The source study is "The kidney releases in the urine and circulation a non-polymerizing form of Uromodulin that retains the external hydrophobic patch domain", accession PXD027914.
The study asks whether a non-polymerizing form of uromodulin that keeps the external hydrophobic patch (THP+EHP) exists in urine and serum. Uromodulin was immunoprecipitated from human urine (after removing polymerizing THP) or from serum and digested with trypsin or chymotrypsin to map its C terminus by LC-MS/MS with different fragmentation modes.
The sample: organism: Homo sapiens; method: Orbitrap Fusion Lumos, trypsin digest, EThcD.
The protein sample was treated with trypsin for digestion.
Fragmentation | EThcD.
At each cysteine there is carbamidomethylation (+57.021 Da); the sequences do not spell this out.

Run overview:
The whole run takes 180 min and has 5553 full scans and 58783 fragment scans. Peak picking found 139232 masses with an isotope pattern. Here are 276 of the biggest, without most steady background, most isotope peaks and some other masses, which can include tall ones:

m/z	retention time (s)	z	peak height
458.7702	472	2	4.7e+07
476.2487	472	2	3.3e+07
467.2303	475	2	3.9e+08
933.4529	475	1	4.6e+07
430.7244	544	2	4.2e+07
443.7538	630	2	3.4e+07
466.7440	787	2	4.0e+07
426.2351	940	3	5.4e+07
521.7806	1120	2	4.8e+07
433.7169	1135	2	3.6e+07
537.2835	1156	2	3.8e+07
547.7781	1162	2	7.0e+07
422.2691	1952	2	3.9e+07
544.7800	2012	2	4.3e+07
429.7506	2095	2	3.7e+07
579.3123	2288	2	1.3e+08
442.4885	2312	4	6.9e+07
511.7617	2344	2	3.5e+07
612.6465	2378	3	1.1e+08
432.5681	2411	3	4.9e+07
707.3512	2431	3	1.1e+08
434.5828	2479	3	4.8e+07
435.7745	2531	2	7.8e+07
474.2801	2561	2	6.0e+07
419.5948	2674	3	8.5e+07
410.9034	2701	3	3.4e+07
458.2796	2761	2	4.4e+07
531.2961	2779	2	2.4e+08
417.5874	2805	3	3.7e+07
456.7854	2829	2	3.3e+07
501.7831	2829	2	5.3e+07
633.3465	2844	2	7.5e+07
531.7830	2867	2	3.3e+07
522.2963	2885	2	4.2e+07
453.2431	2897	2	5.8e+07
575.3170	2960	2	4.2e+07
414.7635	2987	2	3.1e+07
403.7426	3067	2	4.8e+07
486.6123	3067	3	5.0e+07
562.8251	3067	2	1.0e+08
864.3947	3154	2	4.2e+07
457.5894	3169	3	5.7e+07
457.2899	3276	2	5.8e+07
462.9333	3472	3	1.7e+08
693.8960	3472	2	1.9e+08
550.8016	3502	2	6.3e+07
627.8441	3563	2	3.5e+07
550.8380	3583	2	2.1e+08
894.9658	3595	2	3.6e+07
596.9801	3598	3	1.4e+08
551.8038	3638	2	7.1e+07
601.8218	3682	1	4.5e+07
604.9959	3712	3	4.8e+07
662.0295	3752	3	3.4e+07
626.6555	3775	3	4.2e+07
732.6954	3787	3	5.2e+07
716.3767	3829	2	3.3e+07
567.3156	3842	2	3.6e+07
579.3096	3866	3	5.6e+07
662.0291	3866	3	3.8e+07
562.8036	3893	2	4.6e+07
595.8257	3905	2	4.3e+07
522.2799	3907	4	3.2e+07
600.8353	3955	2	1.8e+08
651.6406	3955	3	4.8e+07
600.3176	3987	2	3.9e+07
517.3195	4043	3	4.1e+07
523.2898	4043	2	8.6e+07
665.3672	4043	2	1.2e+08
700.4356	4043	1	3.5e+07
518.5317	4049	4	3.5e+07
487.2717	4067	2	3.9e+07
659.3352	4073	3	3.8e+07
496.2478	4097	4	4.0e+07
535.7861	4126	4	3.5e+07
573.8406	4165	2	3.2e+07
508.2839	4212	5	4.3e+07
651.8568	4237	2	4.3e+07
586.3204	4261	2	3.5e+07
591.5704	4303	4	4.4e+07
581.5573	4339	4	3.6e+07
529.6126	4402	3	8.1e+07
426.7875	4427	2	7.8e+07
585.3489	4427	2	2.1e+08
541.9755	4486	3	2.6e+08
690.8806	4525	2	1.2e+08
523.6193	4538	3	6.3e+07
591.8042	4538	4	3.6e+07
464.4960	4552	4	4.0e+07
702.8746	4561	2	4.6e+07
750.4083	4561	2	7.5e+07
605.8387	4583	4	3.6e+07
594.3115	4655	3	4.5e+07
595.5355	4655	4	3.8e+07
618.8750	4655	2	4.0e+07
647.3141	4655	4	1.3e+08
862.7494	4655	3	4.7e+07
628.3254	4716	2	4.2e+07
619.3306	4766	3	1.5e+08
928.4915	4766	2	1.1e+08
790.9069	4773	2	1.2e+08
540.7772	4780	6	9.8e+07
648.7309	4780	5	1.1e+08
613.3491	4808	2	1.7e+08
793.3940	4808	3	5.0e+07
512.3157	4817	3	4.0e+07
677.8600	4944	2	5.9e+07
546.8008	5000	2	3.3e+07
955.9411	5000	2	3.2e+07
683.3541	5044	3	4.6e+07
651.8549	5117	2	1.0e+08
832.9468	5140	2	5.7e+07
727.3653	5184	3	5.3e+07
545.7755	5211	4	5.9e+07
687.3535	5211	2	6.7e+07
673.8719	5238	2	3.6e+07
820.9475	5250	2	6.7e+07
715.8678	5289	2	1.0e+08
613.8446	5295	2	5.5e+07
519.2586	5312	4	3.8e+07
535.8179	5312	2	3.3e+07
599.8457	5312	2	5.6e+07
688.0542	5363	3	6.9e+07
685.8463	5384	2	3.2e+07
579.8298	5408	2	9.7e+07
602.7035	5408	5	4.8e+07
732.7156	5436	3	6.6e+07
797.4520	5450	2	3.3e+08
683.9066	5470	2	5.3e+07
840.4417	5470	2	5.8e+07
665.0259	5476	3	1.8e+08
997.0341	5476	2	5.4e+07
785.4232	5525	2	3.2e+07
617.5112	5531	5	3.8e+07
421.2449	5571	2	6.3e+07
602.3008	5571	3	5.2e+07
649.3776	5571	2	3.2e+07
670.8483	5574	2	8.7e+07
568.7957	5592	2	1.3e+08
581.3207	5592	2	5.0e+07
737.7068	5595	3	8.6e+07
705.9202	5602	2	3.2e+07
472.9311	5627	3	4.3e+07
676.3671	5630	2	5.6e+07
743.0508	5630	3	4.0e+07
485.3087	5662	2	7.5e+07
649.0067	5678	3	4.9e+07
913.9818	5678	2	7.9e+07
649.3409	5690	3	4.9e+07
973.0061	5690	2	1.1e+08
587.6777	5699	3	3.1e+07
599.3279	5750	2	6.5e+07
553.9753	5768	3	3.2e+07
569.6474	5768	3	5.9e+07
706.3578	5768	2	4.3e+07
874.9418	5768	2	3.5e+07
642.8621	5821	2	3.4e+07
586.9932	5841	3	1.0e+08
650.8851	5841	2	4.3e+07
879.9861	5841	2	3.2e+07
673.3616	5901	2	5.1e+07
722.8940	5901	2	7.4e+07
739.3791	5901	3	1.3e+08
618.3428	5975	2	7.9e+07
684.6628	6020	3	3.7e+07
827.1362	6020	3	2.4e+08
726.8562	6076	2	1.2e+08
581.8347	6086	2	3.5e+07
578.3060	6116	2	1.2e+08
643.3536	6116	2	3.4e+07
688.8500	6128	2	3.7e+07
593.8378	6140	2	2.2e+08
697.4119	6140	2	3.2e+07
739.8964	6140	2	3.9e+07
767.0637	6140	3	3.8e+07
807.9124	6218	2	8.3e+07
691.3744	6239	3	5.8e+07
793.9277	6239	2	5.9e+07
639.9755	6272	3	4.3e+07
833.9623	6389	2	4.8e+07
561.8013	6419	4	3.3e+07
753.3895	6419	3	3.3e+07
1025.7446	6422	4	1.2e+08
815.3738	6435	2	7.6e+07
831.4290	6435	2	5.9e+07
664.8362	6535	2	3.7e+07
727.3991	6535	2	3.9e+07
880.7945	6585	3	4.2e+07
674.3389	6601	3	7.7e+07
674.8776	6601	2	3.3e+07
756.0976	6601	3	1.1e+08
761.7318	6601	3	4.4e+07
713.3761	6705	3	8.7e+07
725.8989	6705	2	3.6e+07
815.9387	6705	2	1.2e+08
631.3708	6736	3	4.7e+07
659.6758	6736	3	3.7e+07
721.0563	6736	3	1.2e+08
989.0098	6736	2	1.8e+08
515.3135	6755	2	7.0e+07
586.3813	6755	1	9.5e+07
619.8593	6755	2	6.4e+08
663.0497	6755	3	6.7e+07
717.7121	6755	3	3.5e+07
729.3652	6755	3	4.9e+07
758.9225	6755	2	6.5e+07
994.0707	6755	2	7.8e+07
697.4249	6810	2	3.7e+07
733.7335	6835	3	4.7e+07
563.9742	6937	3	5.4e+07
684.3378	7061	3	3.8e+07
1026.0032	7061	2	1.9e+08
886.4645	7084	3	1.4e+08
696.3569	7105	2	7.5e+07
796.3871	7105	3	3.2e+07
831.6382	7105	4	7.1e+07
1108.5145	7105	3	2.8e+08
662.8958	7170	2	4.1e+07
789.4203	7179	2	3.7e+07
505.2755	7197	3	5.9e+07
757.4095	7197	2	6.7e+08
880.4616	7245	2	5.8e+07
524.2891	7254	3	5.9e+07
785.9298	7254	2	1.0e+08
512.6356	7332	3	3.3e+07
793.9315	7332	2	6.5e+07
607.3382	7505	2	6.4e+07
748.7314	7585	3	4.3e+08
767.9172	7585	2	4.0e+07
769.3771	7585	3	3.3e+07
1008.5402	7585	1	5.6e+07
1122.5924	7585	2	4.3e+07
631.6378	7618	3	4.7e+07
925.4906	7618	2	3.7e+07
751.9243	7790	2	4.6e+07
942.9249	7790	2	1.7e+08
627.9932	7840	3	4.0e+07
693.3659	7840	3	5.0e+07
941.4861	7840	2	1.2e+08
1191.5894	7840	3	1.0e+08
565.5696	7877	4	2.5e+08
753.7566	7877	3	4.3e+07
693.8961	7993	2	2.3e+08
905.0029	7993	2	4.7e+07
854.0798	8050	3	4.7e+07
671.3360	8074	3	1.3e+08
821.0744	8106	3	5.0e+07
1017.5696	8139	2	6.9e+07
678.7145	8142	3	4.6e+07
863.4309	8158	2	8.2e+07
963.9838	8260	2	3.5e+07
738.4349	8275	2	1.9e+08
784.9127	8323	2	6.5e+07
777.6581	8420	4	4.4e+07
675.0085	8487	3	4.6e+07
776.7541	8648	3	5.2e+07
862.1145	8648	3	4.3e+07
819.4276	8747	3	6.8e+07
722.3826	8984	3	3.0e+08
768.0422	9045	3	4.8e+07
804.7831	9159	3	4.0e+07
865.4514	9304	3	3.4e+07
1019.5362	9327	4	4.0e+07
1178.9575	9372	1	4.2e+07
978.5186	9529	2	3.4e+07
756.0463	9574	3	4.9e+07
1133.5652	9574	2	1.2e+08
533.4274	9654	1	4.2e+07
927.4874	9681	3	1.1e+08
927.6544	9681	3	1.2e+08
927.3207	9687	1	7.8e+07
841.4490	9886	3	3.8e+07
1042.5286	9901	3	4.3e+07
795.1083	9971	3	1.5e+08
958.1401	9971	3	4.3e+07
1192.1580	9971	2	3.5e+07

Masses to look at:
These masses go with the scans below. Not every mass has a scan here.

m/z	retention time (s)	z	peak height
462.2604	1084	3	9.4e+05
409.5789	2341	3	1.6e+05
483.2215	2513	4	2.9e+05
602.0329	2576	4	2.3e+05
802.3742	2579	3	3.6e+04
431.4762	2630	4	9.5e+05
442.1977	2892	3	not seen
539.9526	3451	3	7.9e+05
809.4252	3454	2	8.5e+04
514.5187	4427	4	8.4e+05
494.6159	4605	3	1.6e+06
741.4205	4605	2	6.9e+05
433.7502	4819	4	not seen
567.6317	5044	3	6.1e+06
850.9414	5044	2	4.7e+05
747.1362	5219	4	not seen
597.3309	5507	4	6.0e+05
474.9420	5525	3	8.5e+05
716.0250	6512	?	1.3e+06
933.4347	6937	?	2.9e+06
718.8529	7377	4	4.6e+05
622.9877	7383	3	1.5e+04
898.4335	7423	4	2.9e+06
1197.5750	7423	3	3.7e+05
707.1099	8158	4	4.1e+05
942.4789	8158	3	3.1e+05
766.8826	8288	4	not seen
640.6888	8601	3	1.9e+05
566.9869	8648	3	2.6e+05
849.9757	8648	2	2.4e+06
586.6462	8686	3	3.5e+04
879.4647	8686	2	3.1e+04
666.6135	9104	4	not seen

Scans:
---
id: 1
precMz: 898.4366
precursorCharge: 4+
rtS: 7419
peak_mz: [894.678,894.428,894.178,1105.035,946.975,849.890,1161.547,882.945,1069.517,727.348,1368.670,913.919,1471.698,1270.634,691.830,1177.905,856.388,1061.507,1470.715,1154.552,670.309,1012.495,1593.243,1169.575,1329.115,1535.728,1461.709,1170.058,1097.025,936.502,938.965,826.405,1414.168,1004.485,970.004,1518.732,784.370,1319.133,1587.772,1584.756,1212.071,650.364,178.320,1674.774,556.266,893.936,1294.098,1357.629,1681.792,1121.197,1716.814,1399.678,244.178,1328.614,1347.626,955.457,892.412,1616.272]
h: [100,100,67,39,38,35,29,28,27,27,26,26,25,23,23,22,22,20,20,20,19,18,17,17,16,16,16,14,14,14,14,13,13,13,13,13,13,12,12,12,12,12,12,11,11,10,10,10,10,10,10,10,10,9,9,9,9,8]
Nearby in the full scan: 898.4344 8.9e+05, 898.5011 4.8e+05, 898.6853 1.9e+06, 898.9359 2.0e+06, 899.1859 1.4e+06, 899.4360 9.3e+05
Matched peaks: y17++ 882.945, y18++ 946.975, y19++ 1012.495, y20++ 1069.517, y21++ 1105.035, z2 244.178, z5 650.364, z16++ 826.405, z18++ 938.965, z19++ 1004.485, z20++ 1061.507, z21++ 1097.025, z22++ 1161.547, z23++ 1212.071, z25++ 1319.133, z26++ 1368.670, z27++ 1461.709, z28++ 1518.732, z31+++ 1121.197, b12++ 691.830, b13++ 727.348, b14++ 784.370, b15++ 849.890, b16++ 913.919, c5 556.266, c6 670.309, c7 856.388, c8 955.457, c11 1270.634, c12 1399.678, c13 1470.715, c14 1584.756, c25++ 1329.115, c26++ 1357.629, c27++ 1414.168, c29++ 1535.728, c30++ 1593.243, c31++ 1674.774, c32+++ 1154.552, z8+H 936.502, precursor-H2O++++ 893.936, precursor-NH3++++ 894.178, precursor-NH3++++ iso1 894.428, precursor-NH3++++ iso2 894.678
Peptide candidates:
1. NVMGHNWVLTTEANMQPVATDGMAAGIDKDYLK: 0.99

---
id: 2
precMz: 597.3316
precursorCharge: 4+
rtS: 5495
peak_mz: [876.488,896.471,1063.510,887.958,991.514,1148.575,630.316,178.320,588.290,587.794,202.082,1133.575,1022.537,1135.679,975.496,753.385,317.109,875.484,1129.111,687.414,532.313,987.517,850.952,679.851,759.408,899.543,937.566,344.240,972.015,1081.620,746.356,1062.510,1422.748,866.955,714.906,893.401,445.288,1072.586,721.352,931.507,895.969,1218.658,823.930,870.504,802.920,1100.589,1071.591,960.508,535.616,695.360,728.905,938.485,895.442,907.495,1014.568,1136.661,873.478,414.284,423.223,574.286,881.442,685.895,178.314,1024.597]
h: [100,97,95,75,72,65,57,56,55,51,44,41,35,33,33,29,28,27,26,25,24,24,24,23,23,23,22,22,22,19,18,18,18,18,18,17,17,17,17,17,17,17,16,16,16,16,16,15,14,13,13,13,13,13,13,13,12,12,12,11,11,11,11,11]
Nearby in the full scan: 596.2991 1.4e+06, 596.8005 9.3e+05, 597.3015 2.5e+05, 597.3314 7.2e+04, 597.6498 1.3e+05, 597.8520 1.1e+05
Matched peaks: z4 414.284, z8 870.504, z12++ 685.895, z16++ 850.952, z17++ 907.495, z18++ 972.015, z19++ 1022.537, z20++ 1100.589, c3 344.240, c4 445.288, c6 687.414, c8 873.478, c9 960.508, c13++ 695.360, c14++ 759.408, c15++ 823.930, c16++ 881.442, c18++ 987.517, c21++ 1129.111, internal GSG 202.082
Peptide candidates:
1. IGRTEIEGSGVLCKEDIVAVLK: 0.99

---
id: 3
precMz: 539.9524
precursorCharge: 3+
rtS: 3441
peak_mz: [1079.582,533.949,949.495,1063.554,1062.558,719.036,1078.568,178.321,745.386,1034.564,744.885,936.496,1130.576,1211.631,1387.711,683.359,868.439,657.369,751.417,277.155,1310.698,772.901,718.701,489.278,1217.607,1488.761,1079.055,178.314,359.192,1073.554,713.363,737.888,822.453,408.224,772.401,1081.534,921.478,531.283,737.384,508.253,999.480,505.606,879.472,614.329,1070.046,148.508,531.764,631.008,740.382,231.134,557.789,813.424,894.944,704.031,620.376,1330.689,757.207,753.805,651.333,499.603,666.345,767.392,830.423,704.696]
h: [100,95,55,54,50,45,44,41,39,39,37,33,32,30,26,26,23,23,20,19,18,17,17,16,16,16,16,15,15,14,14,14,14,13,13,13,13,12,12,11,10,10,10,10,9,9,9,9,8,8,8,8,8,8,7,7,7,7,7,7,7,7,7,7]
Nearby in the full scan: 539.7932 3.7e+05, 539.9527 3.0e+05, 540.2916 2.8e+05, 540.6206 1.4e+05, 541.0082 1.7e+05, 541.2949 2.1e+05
Matched peaks: y9 813.424, y11++ 508.253, y12++ 557.789, y13++ 614.329, z5 489.278, z7 683.359, z8 740.382, z10 868.439, z11 999.480, z13 1211.631, z14 1310.698, z15++ 737.384, c3 408.224, c5 620.376, c6 751.417, c7 822.453, c8 879.472, c9 936.496, c10 1073.554, c11 1130.576, c12 1217.607, c13 1330.689, c14 1387.711, c15 1488.761, c15++ 744.885, y2-NH3 231.134, precursor-H2O+++ 533.949, internal SLGT 359.192, z15++ iso1 737.888, c15++ iso1 745.386
Peptide candidates:
1. QYVLVMAGGHGSLGTK: 0.99

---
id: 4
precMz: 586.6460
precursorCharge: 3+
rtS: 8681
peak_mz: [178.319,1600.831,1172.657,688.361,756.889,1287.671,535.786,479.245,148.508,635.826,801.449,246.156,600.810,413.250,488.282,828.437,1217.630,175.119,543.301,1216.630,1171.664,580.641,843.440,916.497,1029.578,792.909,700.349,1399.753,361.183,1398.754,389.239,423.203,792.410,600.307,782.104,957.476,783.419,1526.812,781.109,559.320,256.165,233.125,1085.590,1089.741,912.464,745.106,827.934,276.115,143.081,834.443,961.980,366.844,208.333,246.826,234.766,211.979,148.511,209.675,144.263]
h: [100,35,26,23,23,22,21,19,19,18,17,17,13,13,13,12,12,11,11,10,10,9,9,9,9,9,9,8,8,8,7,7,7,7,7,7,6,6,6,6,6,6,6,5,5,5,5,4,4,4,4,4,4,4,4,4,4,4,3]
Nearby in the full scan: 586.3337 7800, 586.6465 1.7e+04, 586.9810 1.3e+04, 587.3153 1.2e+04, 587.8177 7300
Matched peaks: y1 175.119, y2 246.156, y4 488.282, y5 559.320, y6 688.361, y7 801.449, z5 543.301, z13 1398.754, z14 1526.812, z15++ 827.934, b9 957.476, c2 233.125, c3 361.183, c11 1216.630, c12 1287.671, c15 1600.831, z13+H 1399.753, precursor-H2O+++ 580.641, c11 iso1 1217.630
Peptide candidates:
1. SQQQAVMALLEAELAR: 0.99

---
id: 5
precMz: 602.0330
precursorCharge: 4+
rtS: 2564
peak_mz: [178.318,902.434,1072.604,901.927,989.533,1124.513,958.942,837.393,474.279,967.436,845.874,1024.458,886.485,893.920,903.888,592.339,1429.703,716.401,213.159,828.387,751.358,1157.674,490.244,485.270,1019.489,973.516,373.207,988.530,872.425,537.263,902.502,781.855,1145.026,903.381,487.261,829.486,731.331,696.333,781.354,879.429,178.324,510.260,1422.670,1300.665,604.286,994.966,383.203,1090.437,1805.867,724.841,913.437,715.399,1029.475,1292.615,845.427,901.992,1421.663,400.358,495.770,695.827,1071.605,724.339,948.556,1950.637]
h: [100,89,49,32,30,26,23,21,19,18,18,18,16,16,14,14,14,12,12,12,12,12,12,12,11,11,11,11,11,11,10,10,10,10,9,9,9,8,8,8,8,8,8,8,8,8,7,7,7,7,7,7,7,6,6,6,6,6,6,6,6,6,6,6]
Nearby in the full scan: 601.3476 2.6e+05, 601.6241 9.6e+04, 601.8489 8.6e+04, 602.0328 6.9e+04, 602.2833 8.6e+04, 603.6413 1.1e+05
Matched peaks: y9++ 510.260, z7 845.427, z13++ 695.827, z14++ 724.339, z16++ 828.387, z17++ 901.927, c4 490.244, c5 604.286, c6 751.358, c15++ 781.354, c16++ 845.874, c17++ 903.381, c18++ 967.436, c19++ 1024.458, c21++ 1124.513, z13++ iso1 696.333, z14++ iso1 724.841, c15++ iso1 781.855, c17++ iso1 903.888
Peptide candidates:
1. LQCANFAHGVAGCGTEDKNSLR: 0.99

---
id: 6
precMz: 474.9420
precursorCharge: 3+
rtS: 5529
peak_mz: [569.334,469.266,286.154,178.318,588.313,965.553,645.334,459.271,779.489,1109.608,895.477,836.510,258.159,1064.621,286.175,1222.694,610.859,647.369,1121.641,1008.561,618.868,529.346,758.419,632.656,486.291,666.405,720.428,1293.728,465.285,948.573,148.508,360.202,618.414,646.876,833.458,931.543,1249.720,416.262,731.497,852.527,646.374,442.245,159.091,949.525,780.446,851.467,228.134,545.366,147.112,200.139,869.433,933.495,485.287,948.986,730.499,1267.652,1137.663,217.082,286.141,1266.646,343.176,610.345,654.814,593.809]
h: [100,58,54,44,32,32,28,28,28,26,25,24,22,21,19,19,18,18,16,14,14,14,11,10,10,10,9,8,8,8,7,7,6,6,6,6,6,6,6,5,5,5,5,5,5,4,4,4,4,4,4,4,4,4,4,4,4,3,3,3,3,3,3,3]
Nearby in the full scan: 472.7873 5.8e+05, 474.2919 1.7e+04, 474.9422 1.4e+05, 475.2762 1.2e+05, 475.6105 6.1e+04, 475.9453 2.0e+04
Matched peaks: y1 147.112, y5 545.366, y8 852.527, y11 1137.663, y11++ 569.334, y12++ 618.868, z4 416.262, z5 529.346, z6 666.405, z7 779.489, z8 836.510, z9 965.553, z10 1064.621, z11 1121.641, z12++ 610.859, b2 286.154, b3 343.176, b4 442.245, c3 360.202, c4 459.271, c5 588.313, c6 645.334, c7 758.419, c8 895.477, c9 1008.561, c10 1109.608, c11 1222.694, c12 1293.728, c12++ 647.369, y2-H2O 200.139, a2 258.159, precursor-NH3+++ 469.266, internal GVE 286.141, internal TIA 286.175, internal LHLT 465.285, Imm-W 159.091
Peptide candidates:
1. WVGVEGLHLTIAK: 0.99

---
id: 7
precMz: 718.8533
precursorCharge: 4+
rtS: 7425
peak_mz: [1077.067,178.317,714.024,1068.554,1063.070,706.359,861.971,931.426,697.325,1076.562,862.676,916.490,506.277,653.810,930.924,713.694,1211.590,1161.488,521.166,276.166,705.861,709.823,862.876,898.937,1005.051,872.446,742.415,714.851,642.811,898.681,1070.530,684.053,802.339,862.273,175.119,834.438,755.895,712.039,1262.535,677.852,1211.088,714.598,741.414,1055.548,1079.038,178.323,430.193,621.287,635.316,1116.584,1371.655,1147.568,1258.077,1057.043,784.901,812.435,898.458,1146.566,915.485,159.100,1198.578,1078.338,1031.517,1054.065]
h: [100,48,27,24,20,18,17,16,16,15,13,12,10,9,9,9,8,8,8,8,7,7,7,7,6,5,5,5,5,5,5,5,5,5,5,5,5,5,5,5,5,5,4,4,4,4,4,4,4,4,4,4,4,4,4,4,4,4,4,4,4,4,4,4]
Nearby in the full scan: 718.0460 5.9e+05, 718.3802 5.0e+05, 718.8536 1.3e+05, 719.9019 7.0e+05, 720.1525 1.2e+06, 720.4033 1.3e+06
Matched peaks: nothing assigned
Peptide candidates: unassigned

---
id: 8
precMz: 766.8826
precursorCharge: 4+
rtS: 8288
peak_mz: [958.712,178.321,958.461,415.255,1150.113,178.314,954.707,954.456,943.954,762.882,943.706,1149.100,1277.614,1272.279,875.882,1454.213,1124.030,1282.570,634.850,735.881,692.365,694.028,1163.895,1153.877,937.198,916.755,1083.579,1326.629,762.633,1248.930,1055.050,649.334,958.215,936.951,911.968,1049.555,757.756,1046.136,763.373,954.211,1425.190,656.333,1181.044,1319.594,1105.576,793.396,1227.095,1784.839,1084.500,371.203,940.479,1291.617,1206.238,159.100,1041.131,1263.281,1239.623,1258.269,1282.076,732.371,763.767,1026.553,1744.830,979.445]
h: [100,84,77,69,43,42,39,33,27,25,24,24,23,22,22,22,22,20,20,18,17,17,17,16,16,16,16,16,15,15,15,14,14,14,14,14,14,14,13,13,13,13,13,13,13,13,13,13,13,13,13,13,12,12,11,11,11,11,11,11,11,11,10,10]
Matched peaks: z1 159.100, z18++ 1055.050, z19++ 1105.576, z21++ 1239.623, z24++ 1425.190, c15 1784.839, c22++ 1326.629, c25++ 1454.213, y15-NH3++ 911.968
Peptide candidates:
1. QANQEMHTAITELNWRPWVEEALAAR: 0.90

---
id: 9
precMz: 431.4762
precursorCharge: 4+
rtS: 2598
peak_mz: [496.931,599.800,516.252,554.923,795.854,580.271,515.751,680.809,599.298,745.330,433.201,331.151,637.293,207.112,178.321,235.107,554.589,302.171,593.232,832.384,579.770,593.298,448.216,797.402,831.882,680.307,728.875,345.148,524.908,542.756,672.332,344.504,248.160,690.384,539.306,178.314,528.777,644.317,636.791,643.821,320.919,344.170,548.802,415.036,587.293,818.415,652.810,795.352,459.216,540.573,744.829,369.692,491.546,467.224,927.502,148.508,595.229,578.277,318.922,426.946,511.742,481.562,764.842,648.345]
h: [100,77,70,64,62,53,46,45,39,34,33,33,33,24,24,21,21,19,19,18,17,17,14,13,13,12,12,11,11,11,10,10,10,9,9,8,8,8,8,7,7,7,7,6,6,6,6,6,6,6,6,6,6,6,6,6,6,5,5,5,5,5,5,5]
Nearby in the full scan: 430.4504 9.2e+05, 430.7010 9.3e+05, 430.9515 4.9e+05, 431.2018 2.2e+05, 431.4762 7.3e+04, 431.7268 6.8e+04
Matched peaks: y10++ 548.802, y14+++ 496.931, z5 539.306, z15++ 818.415, b2 235.107, c5 587.293, c6 644.317, c9 927.502, c10++ 528.777, c11++ 593.298, c12++ 643.821, c13++ 672.332, c14++ 728.875, a2 207.112
Peptide candidates:
1. AYPTHGILGEETGLHK: 0.99

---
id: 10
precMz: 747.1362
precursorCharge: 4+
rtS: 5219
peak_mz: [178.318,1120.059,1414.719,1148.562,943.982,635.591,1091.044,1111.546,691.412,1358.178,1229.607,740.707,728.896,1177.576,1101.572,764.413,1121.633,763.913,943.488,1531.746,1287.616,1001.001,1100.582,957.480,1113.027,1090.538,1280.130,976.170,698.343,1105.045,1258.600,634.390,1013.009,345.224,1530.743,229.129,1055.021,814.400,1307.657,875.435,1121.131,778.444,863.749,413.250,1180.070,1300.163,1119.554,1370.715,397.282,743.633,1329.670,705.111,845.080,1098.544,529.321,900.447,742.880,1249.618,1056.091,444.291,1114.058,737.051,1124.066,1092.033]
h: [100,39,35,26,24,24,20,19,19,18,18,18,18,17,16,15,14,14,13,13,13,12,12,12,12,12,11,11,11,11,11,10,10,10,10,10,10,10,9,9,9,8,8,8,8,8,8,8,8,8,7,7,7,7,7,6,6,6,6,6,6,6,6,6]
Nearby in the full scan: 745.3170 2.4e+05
Matched peaks: y3 345.224, y4 444.291, y25+++ 863.749, z5 529.321, z11 1101.572, z14++ 728.896, z18++ 943.982, z21++ 1105.045, z22++ 1148.562, z24++ 1258.600, z28+++ 957.480, b4 397.282, c6 634.390, c7 691.412, c8 778.444, c11 1100.582, c14 1370.715, c15 1530.743, c18++ 943.488, c19++ 1001.001, c23++ 1180.070, c24++ 1229.607, c25++ 1280.130, c26++ 1329.670, c27++ 1358.178, c28++ 1414.719, precursor-NH3++++ 742.880, c15 iso1 1531.746
Peptide candidates:
1. VAIIGYGSQGHAQACNLKDSGVDVTVGLR: 0.99

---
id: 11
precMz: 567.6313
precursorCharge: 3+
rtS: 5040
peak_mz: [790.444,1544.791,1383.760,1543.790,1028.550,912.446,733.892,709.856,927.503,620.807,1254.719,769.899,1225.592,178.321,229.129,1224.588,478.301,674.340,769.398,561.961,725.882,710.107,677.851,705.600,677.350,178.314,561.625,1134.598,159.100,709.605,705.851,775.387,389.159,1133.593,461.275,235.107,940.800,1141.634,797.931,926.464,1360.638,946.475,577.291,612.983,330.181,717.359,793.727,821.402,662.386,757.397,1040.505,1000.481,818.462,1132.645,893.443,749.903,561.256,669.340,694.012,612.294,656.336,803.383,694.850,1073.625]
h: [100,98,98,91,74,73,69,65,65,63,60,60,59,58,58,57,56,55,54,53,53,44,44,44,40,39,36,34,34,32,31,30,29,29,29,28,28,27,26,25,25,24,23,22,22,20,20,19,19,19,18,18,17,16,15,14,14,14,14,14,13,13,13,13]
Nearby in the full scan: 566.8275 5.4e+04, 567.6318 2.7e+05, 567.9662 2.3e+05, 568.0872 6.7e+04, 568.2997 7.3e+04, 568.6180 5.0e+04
Matched peaks: y9++ 577.291, y10++ 620.807, y11++ 677.350, y12++ 733.892, z1 159.100, z4 561.256, z5 674.340, z6 775.387, z7 912.446, z8 1040.505, z10 1224.588, z11++ 669.340, z12++ 725.882, z13++ 769.398, b2 235.107, b4 461.275, c4 478.301, c6 662.386, c7 790.444, c8 927.503, c9 1028.550, c10 1141.634, c11 1254.719, c12 1383.760, c13 1543.790, y10-NH3++ 612.294, z10+H 1225.592, b3-H2O 330.181, b8-NH3 893.443, precursor-H2O+++ 561.625, precursor-H2O+++ iso1 561.961, y11++ iso1 677.851, z13++ iso1 769.899, c13 iso1 1544.791
Peptide candidates:
1. FSLLSPQHTLIECR: 0.99

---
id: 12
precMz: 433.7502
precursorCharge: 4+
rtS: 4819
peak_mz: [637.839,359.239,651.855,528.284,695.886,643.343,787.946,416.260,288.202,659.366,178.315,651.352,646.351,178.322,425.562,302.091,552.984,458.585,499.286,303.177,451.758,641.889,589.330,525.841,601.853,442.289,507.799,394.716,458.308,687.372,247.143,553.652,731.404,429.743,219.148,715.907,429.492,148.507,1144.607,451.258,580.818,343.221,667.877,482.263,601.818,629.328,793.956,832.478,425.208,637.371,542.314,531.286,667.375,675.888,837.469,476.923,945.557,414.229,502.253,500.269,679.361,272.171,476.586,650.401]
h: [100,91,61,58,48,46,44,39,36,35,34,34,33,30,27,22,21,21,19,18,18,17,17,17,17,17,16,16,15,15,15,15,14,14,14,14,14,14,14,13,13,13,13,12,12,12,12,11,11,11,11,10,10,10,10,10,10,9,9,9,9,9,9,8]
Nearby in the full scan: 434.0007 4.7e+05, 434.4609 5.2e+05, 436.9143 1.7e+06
Matched peaks: y2 288.202, y3 359.239, y4 458.308, y11++ 667.375, z3 343.221, z4 442.289, z7 832.478, z8 945.557, z10++ 601.853, z11++ 659.366, z12++ 715.907, z13++ 793.956, b8++ 499.286, b9++ 580.818, b10++ 637.839, b10+++ 425.562, b11++ 687.372, b11+++ 458.585, b12+++ 482.263, c2 303.177, c3 416.260, c4 531.286, c6++ 394.716, c7++ 451.258, c8++ 507.799, c9++ 589.330, c10++ 646.351, c11++ 695.886, c12++ 731.404, c13++ 787.946, b10-NH3++ 629.328, precursor-NH3++++ 429.492, precursor-NH3++++ iso1 429.743, y11++ iso1 667.877
Peptide candidates:
1. ERLDKELLYNVALR: 0.99

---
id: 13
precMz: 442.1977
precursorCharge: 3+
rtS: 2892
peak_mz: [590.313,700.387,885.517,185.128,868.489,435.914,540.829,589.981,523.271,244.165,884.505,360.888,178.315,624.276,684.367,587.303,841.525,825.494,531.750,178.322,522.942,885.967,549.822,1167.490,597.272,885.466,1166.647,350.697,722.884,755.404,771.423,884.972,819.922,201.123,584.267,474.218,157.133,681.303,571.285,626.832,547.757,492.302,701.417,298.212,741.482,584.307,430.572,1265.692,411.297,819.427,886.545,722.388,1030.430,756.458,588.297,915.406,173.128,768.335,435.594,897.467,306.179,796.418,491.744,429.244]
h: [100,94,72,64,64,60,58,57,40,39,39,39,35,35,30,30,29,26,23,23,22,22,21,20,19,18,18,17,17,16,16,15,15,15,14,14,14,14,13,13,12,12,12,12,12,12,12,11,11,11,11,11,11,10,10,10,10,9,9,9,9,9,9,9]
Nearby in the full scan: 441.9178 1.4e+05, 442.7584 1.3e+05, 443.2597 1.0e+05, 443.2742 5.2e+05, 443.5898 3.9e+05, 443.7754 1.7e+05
Matched peaks: y9++ 531.750, y10++ 597.272, c6 681.303, c7 768.335, c8 915.406, c9 1030.430, c10 1167.490
Peptide candidates:
1. MMNLSSSFDHR: 0.90

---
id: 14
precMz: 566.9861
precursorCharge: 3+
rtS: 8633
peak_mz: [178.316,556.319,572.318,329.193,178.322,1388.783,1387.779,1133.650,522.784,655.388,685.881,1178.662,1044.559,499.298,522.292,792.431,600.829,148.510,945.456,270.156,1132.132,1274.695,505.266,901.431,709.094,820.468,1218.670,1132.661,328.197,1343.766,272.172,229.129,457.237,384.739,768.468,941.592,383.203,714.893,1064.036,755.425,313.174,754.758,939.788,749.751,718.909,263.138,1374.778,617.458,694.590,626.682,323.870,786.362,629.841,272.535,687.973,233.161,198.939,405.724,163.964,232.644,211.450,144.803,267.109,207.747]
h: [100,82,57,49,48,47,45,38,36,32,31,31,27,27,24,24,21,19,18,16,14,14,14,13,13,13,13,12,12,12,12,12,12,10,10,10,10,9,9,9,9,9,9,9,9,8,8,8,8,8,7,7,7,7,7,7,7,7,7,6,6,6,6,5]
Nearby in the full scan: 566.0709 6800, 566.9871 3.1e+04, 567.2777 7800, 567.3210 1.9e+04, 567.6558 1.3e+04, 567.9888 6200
Matched peaks: y2 272.172, y3 329.193, y5 499.298, y6 556.319, y7 655.388, y7++ 328.197, y8 768.468, y8++ 384.739, y14++ 718.909, z3 313.174, z12 1178.662, z15++ 792.431, b2 263.138, b4 505.266, b9 1044.559, c4 522.292, c12 1274.695, c13 1387.779, c13 iso1 1388.783
Peptide candidates:
1. VYELDPTLLVGGLGPR: 0.99

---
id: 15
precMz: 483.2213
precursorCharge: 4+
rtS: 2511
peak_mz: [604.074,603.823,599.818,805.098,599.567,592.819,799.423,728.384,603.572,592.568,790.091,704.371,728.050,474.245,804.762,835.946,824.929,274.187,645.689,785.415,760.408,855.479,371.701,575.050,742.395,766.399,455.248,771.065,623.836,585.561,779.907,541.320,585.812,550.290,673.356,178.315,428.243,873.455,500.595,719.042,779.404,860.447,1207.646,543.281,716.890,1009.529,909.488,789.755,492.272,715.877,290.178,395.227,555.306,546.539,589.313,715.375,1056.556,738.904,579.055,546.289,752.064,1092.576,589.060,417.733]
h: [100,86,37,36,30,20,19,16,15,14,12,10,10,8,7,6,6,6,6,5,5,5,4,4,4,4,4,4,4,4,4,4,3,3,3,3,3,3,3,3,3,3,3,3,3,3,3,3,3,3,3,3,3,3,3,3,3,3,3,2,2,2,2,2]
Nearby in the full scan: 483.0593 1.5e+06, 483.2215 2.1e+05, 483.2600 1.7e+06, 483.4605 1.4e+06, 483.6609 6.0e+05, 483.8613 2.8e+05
Matched peaks: nothing assigned
Peptide candidates:
1. EGRGDNWDGMTGTAGIHR: 0.60

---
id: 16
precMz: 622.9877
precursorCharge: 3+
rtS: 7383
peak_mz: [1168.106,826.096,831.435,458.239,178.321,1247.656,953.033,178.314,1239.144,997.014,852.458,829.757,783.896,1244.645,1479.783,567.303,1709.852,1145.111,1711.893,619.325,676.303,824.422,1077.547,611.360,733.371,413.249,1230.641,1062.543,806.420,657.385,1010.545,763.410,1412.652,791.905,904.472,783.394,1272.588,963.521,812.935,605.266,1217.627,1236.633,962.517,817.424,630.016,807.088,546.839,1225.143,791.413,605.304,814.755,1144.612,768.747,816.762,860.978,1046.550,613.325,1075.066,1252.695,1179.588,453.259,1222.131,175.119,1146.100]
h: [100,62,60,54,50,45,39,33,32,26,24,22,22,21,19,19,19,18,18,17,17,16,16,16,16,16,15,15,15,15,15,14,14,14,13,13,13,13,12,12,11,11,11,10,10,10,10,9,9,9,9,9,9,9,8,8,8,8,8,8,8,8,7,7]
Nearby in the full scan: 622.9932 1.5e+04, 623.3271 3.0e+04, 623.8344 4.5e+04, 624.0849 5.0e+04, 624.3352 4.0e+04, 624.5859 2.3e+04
Matched peaks: y1 175.119, z7 791.413, z9 1062.543, z13++ 783.394, c6 806.420, c7 962.517, c8 1077.547, c11 1412.652, c14 1709.852, z13++ iso1 783.896
Peptide candidates:
1. WVLQFDRDDYGLAIR: 0.25

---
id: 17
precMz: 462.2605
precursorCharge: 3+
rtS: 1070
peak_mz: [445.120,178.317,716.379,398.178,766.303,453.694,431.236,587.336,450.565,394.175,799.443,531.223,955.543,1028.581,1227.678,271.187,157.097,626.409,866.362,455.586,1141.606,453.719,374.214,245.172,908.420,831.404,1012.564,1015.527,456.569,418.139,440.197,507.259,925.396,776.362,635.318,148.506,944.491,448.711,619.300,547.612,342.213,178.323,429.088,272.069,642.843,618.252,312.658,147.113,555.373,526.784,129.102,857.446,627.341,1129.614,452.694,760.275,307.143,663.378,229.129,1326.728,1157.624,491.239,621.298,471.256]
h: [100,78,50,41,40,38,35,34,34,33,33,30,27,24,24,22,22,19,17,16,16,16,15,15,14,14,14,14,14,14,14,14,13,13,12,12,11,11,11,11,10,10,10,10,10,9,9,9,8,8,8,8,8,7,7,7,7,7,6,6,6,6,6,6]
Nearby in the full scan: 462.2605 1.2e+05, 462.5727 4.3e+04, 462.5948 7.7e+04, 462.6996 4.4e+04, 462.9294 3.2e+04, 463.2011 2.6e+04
Matched peaks: y9 1028.581, y10 1157.624, z5 555.373, z7 799.443, z8 955.543, z9 1012.564, z10 1141.606, c2 245.172, c3 374.214, c4 431.236, c5 587.336, c6 716.379, c7 831.404, c8 944.491, c9 1015.527, c11 1227.678, b9-NH3++ 491.239
Peptide candidates:
1. RAEGREDIAIVR: 0.99

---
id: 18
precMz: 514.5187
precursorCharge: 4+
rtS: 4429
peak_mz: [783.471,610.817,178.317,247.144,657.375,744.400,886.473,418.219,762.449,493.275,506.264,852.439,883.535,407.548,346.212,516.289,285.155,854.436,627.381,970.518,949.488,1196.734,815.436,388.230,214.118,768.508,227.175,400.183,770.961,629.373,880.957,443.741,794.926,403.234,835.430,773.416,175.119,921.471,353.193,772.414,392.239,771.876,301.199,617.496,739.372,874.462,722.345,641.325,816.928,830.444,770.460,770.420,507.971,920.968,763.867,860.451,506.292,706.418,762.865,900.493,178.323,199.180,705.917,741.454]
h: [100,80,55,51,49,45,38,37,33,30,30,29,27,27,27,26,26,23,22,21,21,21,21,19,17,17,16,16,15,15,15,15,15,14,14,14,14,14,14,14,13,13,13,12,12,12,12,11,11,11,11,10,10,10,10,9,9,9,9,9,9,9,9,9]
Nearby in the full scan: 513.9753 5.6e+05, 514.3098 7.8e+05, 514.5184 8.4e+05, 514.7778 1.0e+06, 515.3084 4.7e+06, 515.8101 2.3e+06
Matched peaks: y1 175.119, y10++ 610.817, y10+++ 407.548, y15++ 860.451, z14++ 794.926, z15++ 852.439, z16++ 920.968, b7 722.345, b8 835.430, b8++ 418.219, c3 353.193, c7 739.372, c15++ 816.928, c16++ 880.957, c17++ 949.488, y13-H2O++ 744.400, z16++ iso1 921.471
Peptide candidates:
1. TPHDVTALPAWQALNQHR: 0.90
Likely also present: VFVGPLIER (2+), giving b2 247.144, b3 346.212, b4 403.234, y5 627.381, y7 783.471

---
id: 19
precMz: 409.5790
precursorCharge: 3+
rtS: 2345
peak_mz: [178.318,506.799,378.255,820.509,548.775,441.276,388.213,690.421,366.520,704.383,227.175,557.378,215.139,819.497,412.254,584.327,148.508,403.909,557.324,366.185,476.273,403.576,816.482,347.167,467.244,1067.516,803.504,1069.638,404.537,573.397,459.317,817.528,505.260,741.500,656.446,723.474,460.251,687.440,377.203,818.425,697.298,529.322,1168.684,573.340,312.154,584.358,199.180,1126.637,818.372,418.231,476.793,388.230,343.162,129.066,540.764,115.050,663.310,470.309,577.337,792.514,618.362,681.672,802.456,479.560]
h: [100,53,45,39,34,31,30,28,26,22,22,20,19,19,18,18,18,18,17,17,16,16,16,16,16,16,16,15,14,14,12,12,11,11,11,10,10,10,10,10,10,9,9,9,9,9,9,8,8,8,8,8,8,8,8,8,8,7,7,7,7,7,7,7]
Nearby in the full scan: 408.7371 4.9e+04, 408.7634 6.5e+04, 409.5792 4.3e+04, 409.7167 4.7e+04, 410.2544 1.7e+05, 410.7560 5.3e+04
Matched peaks: y9++ 506.799, y10++ 557.324, z3 412.254, z6 723.474, z8++ 441.276, b2 215.139, c4 418.231, c5 505.260, c8 816.482, c10 1069.638, b3-H2O 312.154, precursor-H2O+++ 403.576, precursor-H2O+++ iso1 403.909
Peptide candidates:
1. LTDASVVIRPR: 0.95

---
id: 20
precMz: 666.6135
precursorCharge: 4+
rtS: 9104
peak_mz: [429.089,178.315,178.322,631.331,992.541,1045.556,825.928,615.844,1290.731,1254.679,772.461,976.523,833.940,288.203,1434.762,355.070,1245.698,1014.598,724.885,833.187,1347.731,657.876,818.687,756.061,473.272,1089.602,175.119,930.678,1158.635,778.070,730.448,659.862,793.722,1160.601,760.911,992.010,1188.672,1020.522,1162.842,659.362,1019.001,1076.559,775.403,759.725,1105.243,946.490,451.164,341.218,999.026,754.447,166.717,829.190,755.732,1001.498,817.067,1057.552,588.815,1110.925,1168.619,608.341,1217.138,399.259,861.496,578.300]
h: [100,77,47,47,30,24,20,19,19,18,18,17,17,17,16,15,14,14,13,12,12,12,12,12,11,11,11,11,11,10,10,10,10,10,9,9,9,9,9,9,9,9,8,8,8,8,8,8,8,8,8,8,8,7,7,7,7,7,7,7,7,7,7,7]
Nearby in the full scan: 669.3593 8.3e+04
Matched peaks: y1 175.119, y8++ 473.272, y13++ 724.885, y15++ 833.940, y17++ 946.490, y17+++ 631.331, y20+++ 755.732, y21++ 1168.619, z11++ 615.844, z12++ 659.362, z15++ 825.928, z19++ 1076.559, z21++ 1160.601, z22++ 1217.138, b4 399.259, b7 772.461, c9 1014.598, c12 1347.731, c13 1434.762, b7-H2O 754.447, z12++ iso1 659.862, y20+++ iso1 756.061
Peptide candidates:
1. ITLAPLYPQFADSTVTTVIEEAKR: 0.90
Likely also present: AGVIDFSELLLR (2+), giving y2 288.203, b4 341.218, y6 730.448, y8 992.541, b10 1045.556, b11 1158.635

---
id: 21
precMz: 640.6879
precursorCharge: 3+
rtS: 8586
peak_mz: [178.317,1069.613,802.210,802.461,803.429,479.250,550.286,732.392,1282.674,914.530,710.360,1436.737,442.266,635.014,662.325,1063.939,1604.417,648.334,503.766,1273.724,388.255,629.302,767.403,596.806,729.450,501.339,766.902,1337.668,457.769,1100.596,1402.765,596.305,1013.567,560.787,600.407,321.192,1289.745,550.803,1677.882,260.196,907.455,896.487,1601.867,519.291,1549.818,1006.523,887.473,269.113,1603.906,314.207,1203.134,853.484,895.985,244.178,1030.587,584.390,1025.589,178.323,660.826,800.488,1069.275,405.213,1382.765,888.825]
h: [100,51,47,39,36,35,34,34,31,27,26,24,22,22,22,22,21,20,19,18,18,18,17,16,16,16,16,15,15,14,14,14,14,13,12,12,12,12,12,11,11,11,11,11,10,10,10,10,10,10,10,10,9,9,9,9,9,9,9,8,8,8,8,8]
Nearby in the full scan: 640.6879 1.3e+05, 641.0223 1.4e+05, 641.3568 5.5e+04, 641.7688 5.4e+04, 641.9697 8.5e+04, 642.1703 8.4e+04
Matched peaks: y2 260.196, y3 388.255, y4 501.339, y5 600.407, y6 729.450, y7 800.488, y8 914.530, y8++ 457.769, y11 1289.745, z2 244.178, z5 584.390, z11 1273.724, z12 1402.765, b4 405.213, b8 907.455, b9 1006.523, c3 321.192, c5 519.291, c6 648.334, c12 1337.668, c13 1436.737, c14 1549.818, c15 1677.882, z14+H 1601.867, precursor-NH3+++ 635.014
Peptide candidates:
1. FGVTPEYLVNAEVLQIK: 0.99

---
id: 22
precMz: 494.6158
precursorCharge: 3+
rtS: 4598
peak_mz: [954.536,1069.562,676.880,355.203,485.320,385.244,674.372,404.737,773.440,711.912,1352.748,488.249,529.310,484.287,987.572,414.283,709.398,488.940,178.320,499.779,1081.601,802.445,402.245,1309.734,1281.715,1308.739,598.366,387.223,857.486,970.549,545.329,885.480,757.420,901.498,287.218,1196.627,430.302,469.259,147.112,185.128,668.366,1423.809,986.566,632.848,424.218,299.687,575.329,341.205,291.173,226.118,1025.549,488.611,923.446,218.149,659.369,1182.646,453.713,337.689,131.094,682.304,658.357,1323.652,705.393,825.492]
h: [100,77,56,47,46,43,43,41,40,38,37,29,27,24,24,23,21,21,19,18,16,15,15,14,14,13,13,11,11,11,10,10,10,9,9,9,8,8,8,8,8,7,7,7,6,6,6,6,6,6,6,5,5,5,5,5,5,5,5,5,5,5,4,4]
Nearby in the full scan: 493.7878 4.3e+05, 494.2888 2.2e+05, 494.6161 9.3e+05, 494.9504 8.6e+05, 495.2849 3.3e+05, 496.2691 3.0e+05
Matched peaks: y1 147.112, y2 218.149, y4 430.302, y5 545.329, y6 674.372, y6++ 337.689, y7 773.440, y7++ 387.223, y8 901.498, y9++ 499.779, z1 131.094, z4 414.283, z5 529.310, z6 658.357, z7 757.420, z8 885.480, z10 1081.601, z11 1196.627, b4 484.287, b5++ 291.173, b6 709.398, b6++ 355.203, b7++ 404.737, b8++ 469.259, b11++ 632.848, b12++ 668.366, c2 287.218, c3 402.245, c5 598.366, c5++ 299.687, c7 825.492, c8 954.536, c9 1069.562, c10 1182.646, c11 1281.715, c12 1352.748, c12++ 676.880, precursor-H2O+++ 488.611, precursor-NH3+++ 488.940, internal PQ 226.118
Peptide candidates:
1. RIDVPQVEDIVAK: 0.99

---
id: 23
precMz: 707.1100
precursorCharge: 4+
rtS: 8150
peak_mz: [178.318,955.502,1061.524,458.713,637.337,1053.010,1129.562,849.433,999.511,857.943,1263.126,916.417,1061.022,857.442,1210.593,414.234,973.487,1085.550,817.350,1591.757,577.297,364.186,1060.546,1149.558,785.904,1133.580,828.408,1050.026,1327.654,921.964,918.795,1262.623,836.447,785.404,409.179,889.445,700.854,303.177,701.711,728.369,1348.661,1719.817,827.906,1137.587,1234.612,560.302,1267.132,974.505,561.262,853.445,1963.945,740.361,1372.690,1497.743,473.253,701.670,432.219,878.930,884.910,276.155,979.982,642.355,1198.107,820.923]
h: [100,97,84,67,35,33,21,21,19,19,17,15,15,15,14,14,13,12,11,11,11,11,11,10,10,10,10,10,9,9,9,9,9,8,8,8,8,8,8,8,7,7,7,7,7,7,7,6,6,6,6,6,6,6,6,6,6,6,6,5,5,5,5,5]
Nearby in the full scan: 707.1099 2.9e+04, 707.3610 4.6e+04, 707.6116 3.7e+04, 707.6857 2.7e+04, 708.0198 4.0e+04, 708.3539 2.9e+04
Matched peaks: y15++ 857.442, y17++ 955.502, y17+++ 637.337, z13++ 728.369, z15++ 849.433, z21++ 1133.580, z22++ 1198.107, z23++ 1262.623, b7 817.350, b7++ 409.179, b8 916.417, b8++ 458.713, c2 303.177, c3 432.219, c4 561.262, c10 1129.562, c16++ 878.930, c22++ 1210.593, c23++ 1267.132, c24++ 1348.661, y15++ iso1 857.943, z23++ iso1 1263.126
Peptide candidates:
1. REEEAAMVPVLEQADALLDQGHLYK: 0.99

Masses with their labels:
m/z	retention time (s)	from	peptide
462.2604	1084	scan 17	RAEGREDIAIVR
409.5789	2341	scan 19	LTDASVVIRPR
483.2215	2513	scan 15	EGRGDNWDGMTGTAGIHR (uncertain)
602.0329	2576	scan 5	LQCANFAHGVAGCGTEDKNSLR
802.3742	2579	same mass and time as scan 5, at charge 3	LQCANFAHGVAGCGTEDKNSLR
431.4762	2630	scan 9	AYPTHGILGEETGLHK
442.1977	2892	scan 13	MMNLSSSFDHR
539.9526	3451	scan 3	QYVLVMAGGHGSLGTK
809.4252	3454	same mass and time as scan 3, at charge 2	QYVLVMAGGHGSLGTK
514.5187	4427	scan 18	TPHDVTALPAWQALNQHR
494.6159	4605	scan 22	RIDVPQVEDIVAK
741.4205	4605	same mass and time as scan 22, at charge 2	RIDVPQVEDIVAK
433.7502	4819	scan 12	ERLDKELLYNVALR
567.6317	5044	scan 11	FSLLSPQHTLIECR
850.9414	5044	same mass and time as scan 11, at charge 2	FSLLSPQHTLIECR
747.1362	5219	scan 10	VAIIGYGSQGHAQACNLKDSGVDVTVGLR
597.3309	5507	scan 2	IGRTEIEGSGVLCKEDIVAVLK
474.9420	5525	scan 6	WVGVEGLHLTIAK
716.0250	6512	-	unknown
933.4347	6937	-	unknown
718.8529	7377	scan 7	unknown
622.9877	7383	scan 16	WVLQFDRDDYGLAIR (only a guess)
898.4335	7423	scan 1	NVMGHNWVLTTEANMQPVATDGMAAGIDKDYLK
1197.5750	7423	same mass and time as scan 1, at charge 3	NVMGHNWVLTTEANMQPVATDGMAAGIDKDYLK
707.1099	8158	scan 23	REEEAAMVPVLEQADALLDQGHLYK
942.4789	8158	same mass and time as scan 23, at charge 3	REEEAAMVPVLEQADALLDQGHLYK
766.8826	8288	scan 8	QANQEMHTAITELNWRPWVEEALAAR
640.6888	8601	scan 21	FGVTPEYLVNAEVLQIK
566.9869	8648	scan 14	VYELDPTLLVGGLGPR
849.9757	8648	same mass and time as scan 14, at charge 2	VYELDPTLLVGGLGPR
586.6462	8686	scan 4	SQQQAVMALLEAELAR
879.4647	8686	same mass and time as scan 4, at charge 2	SQQQAVMALLEAELAR
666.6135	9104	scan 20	ITLAPLYPQFADSTVTTVIEEAKR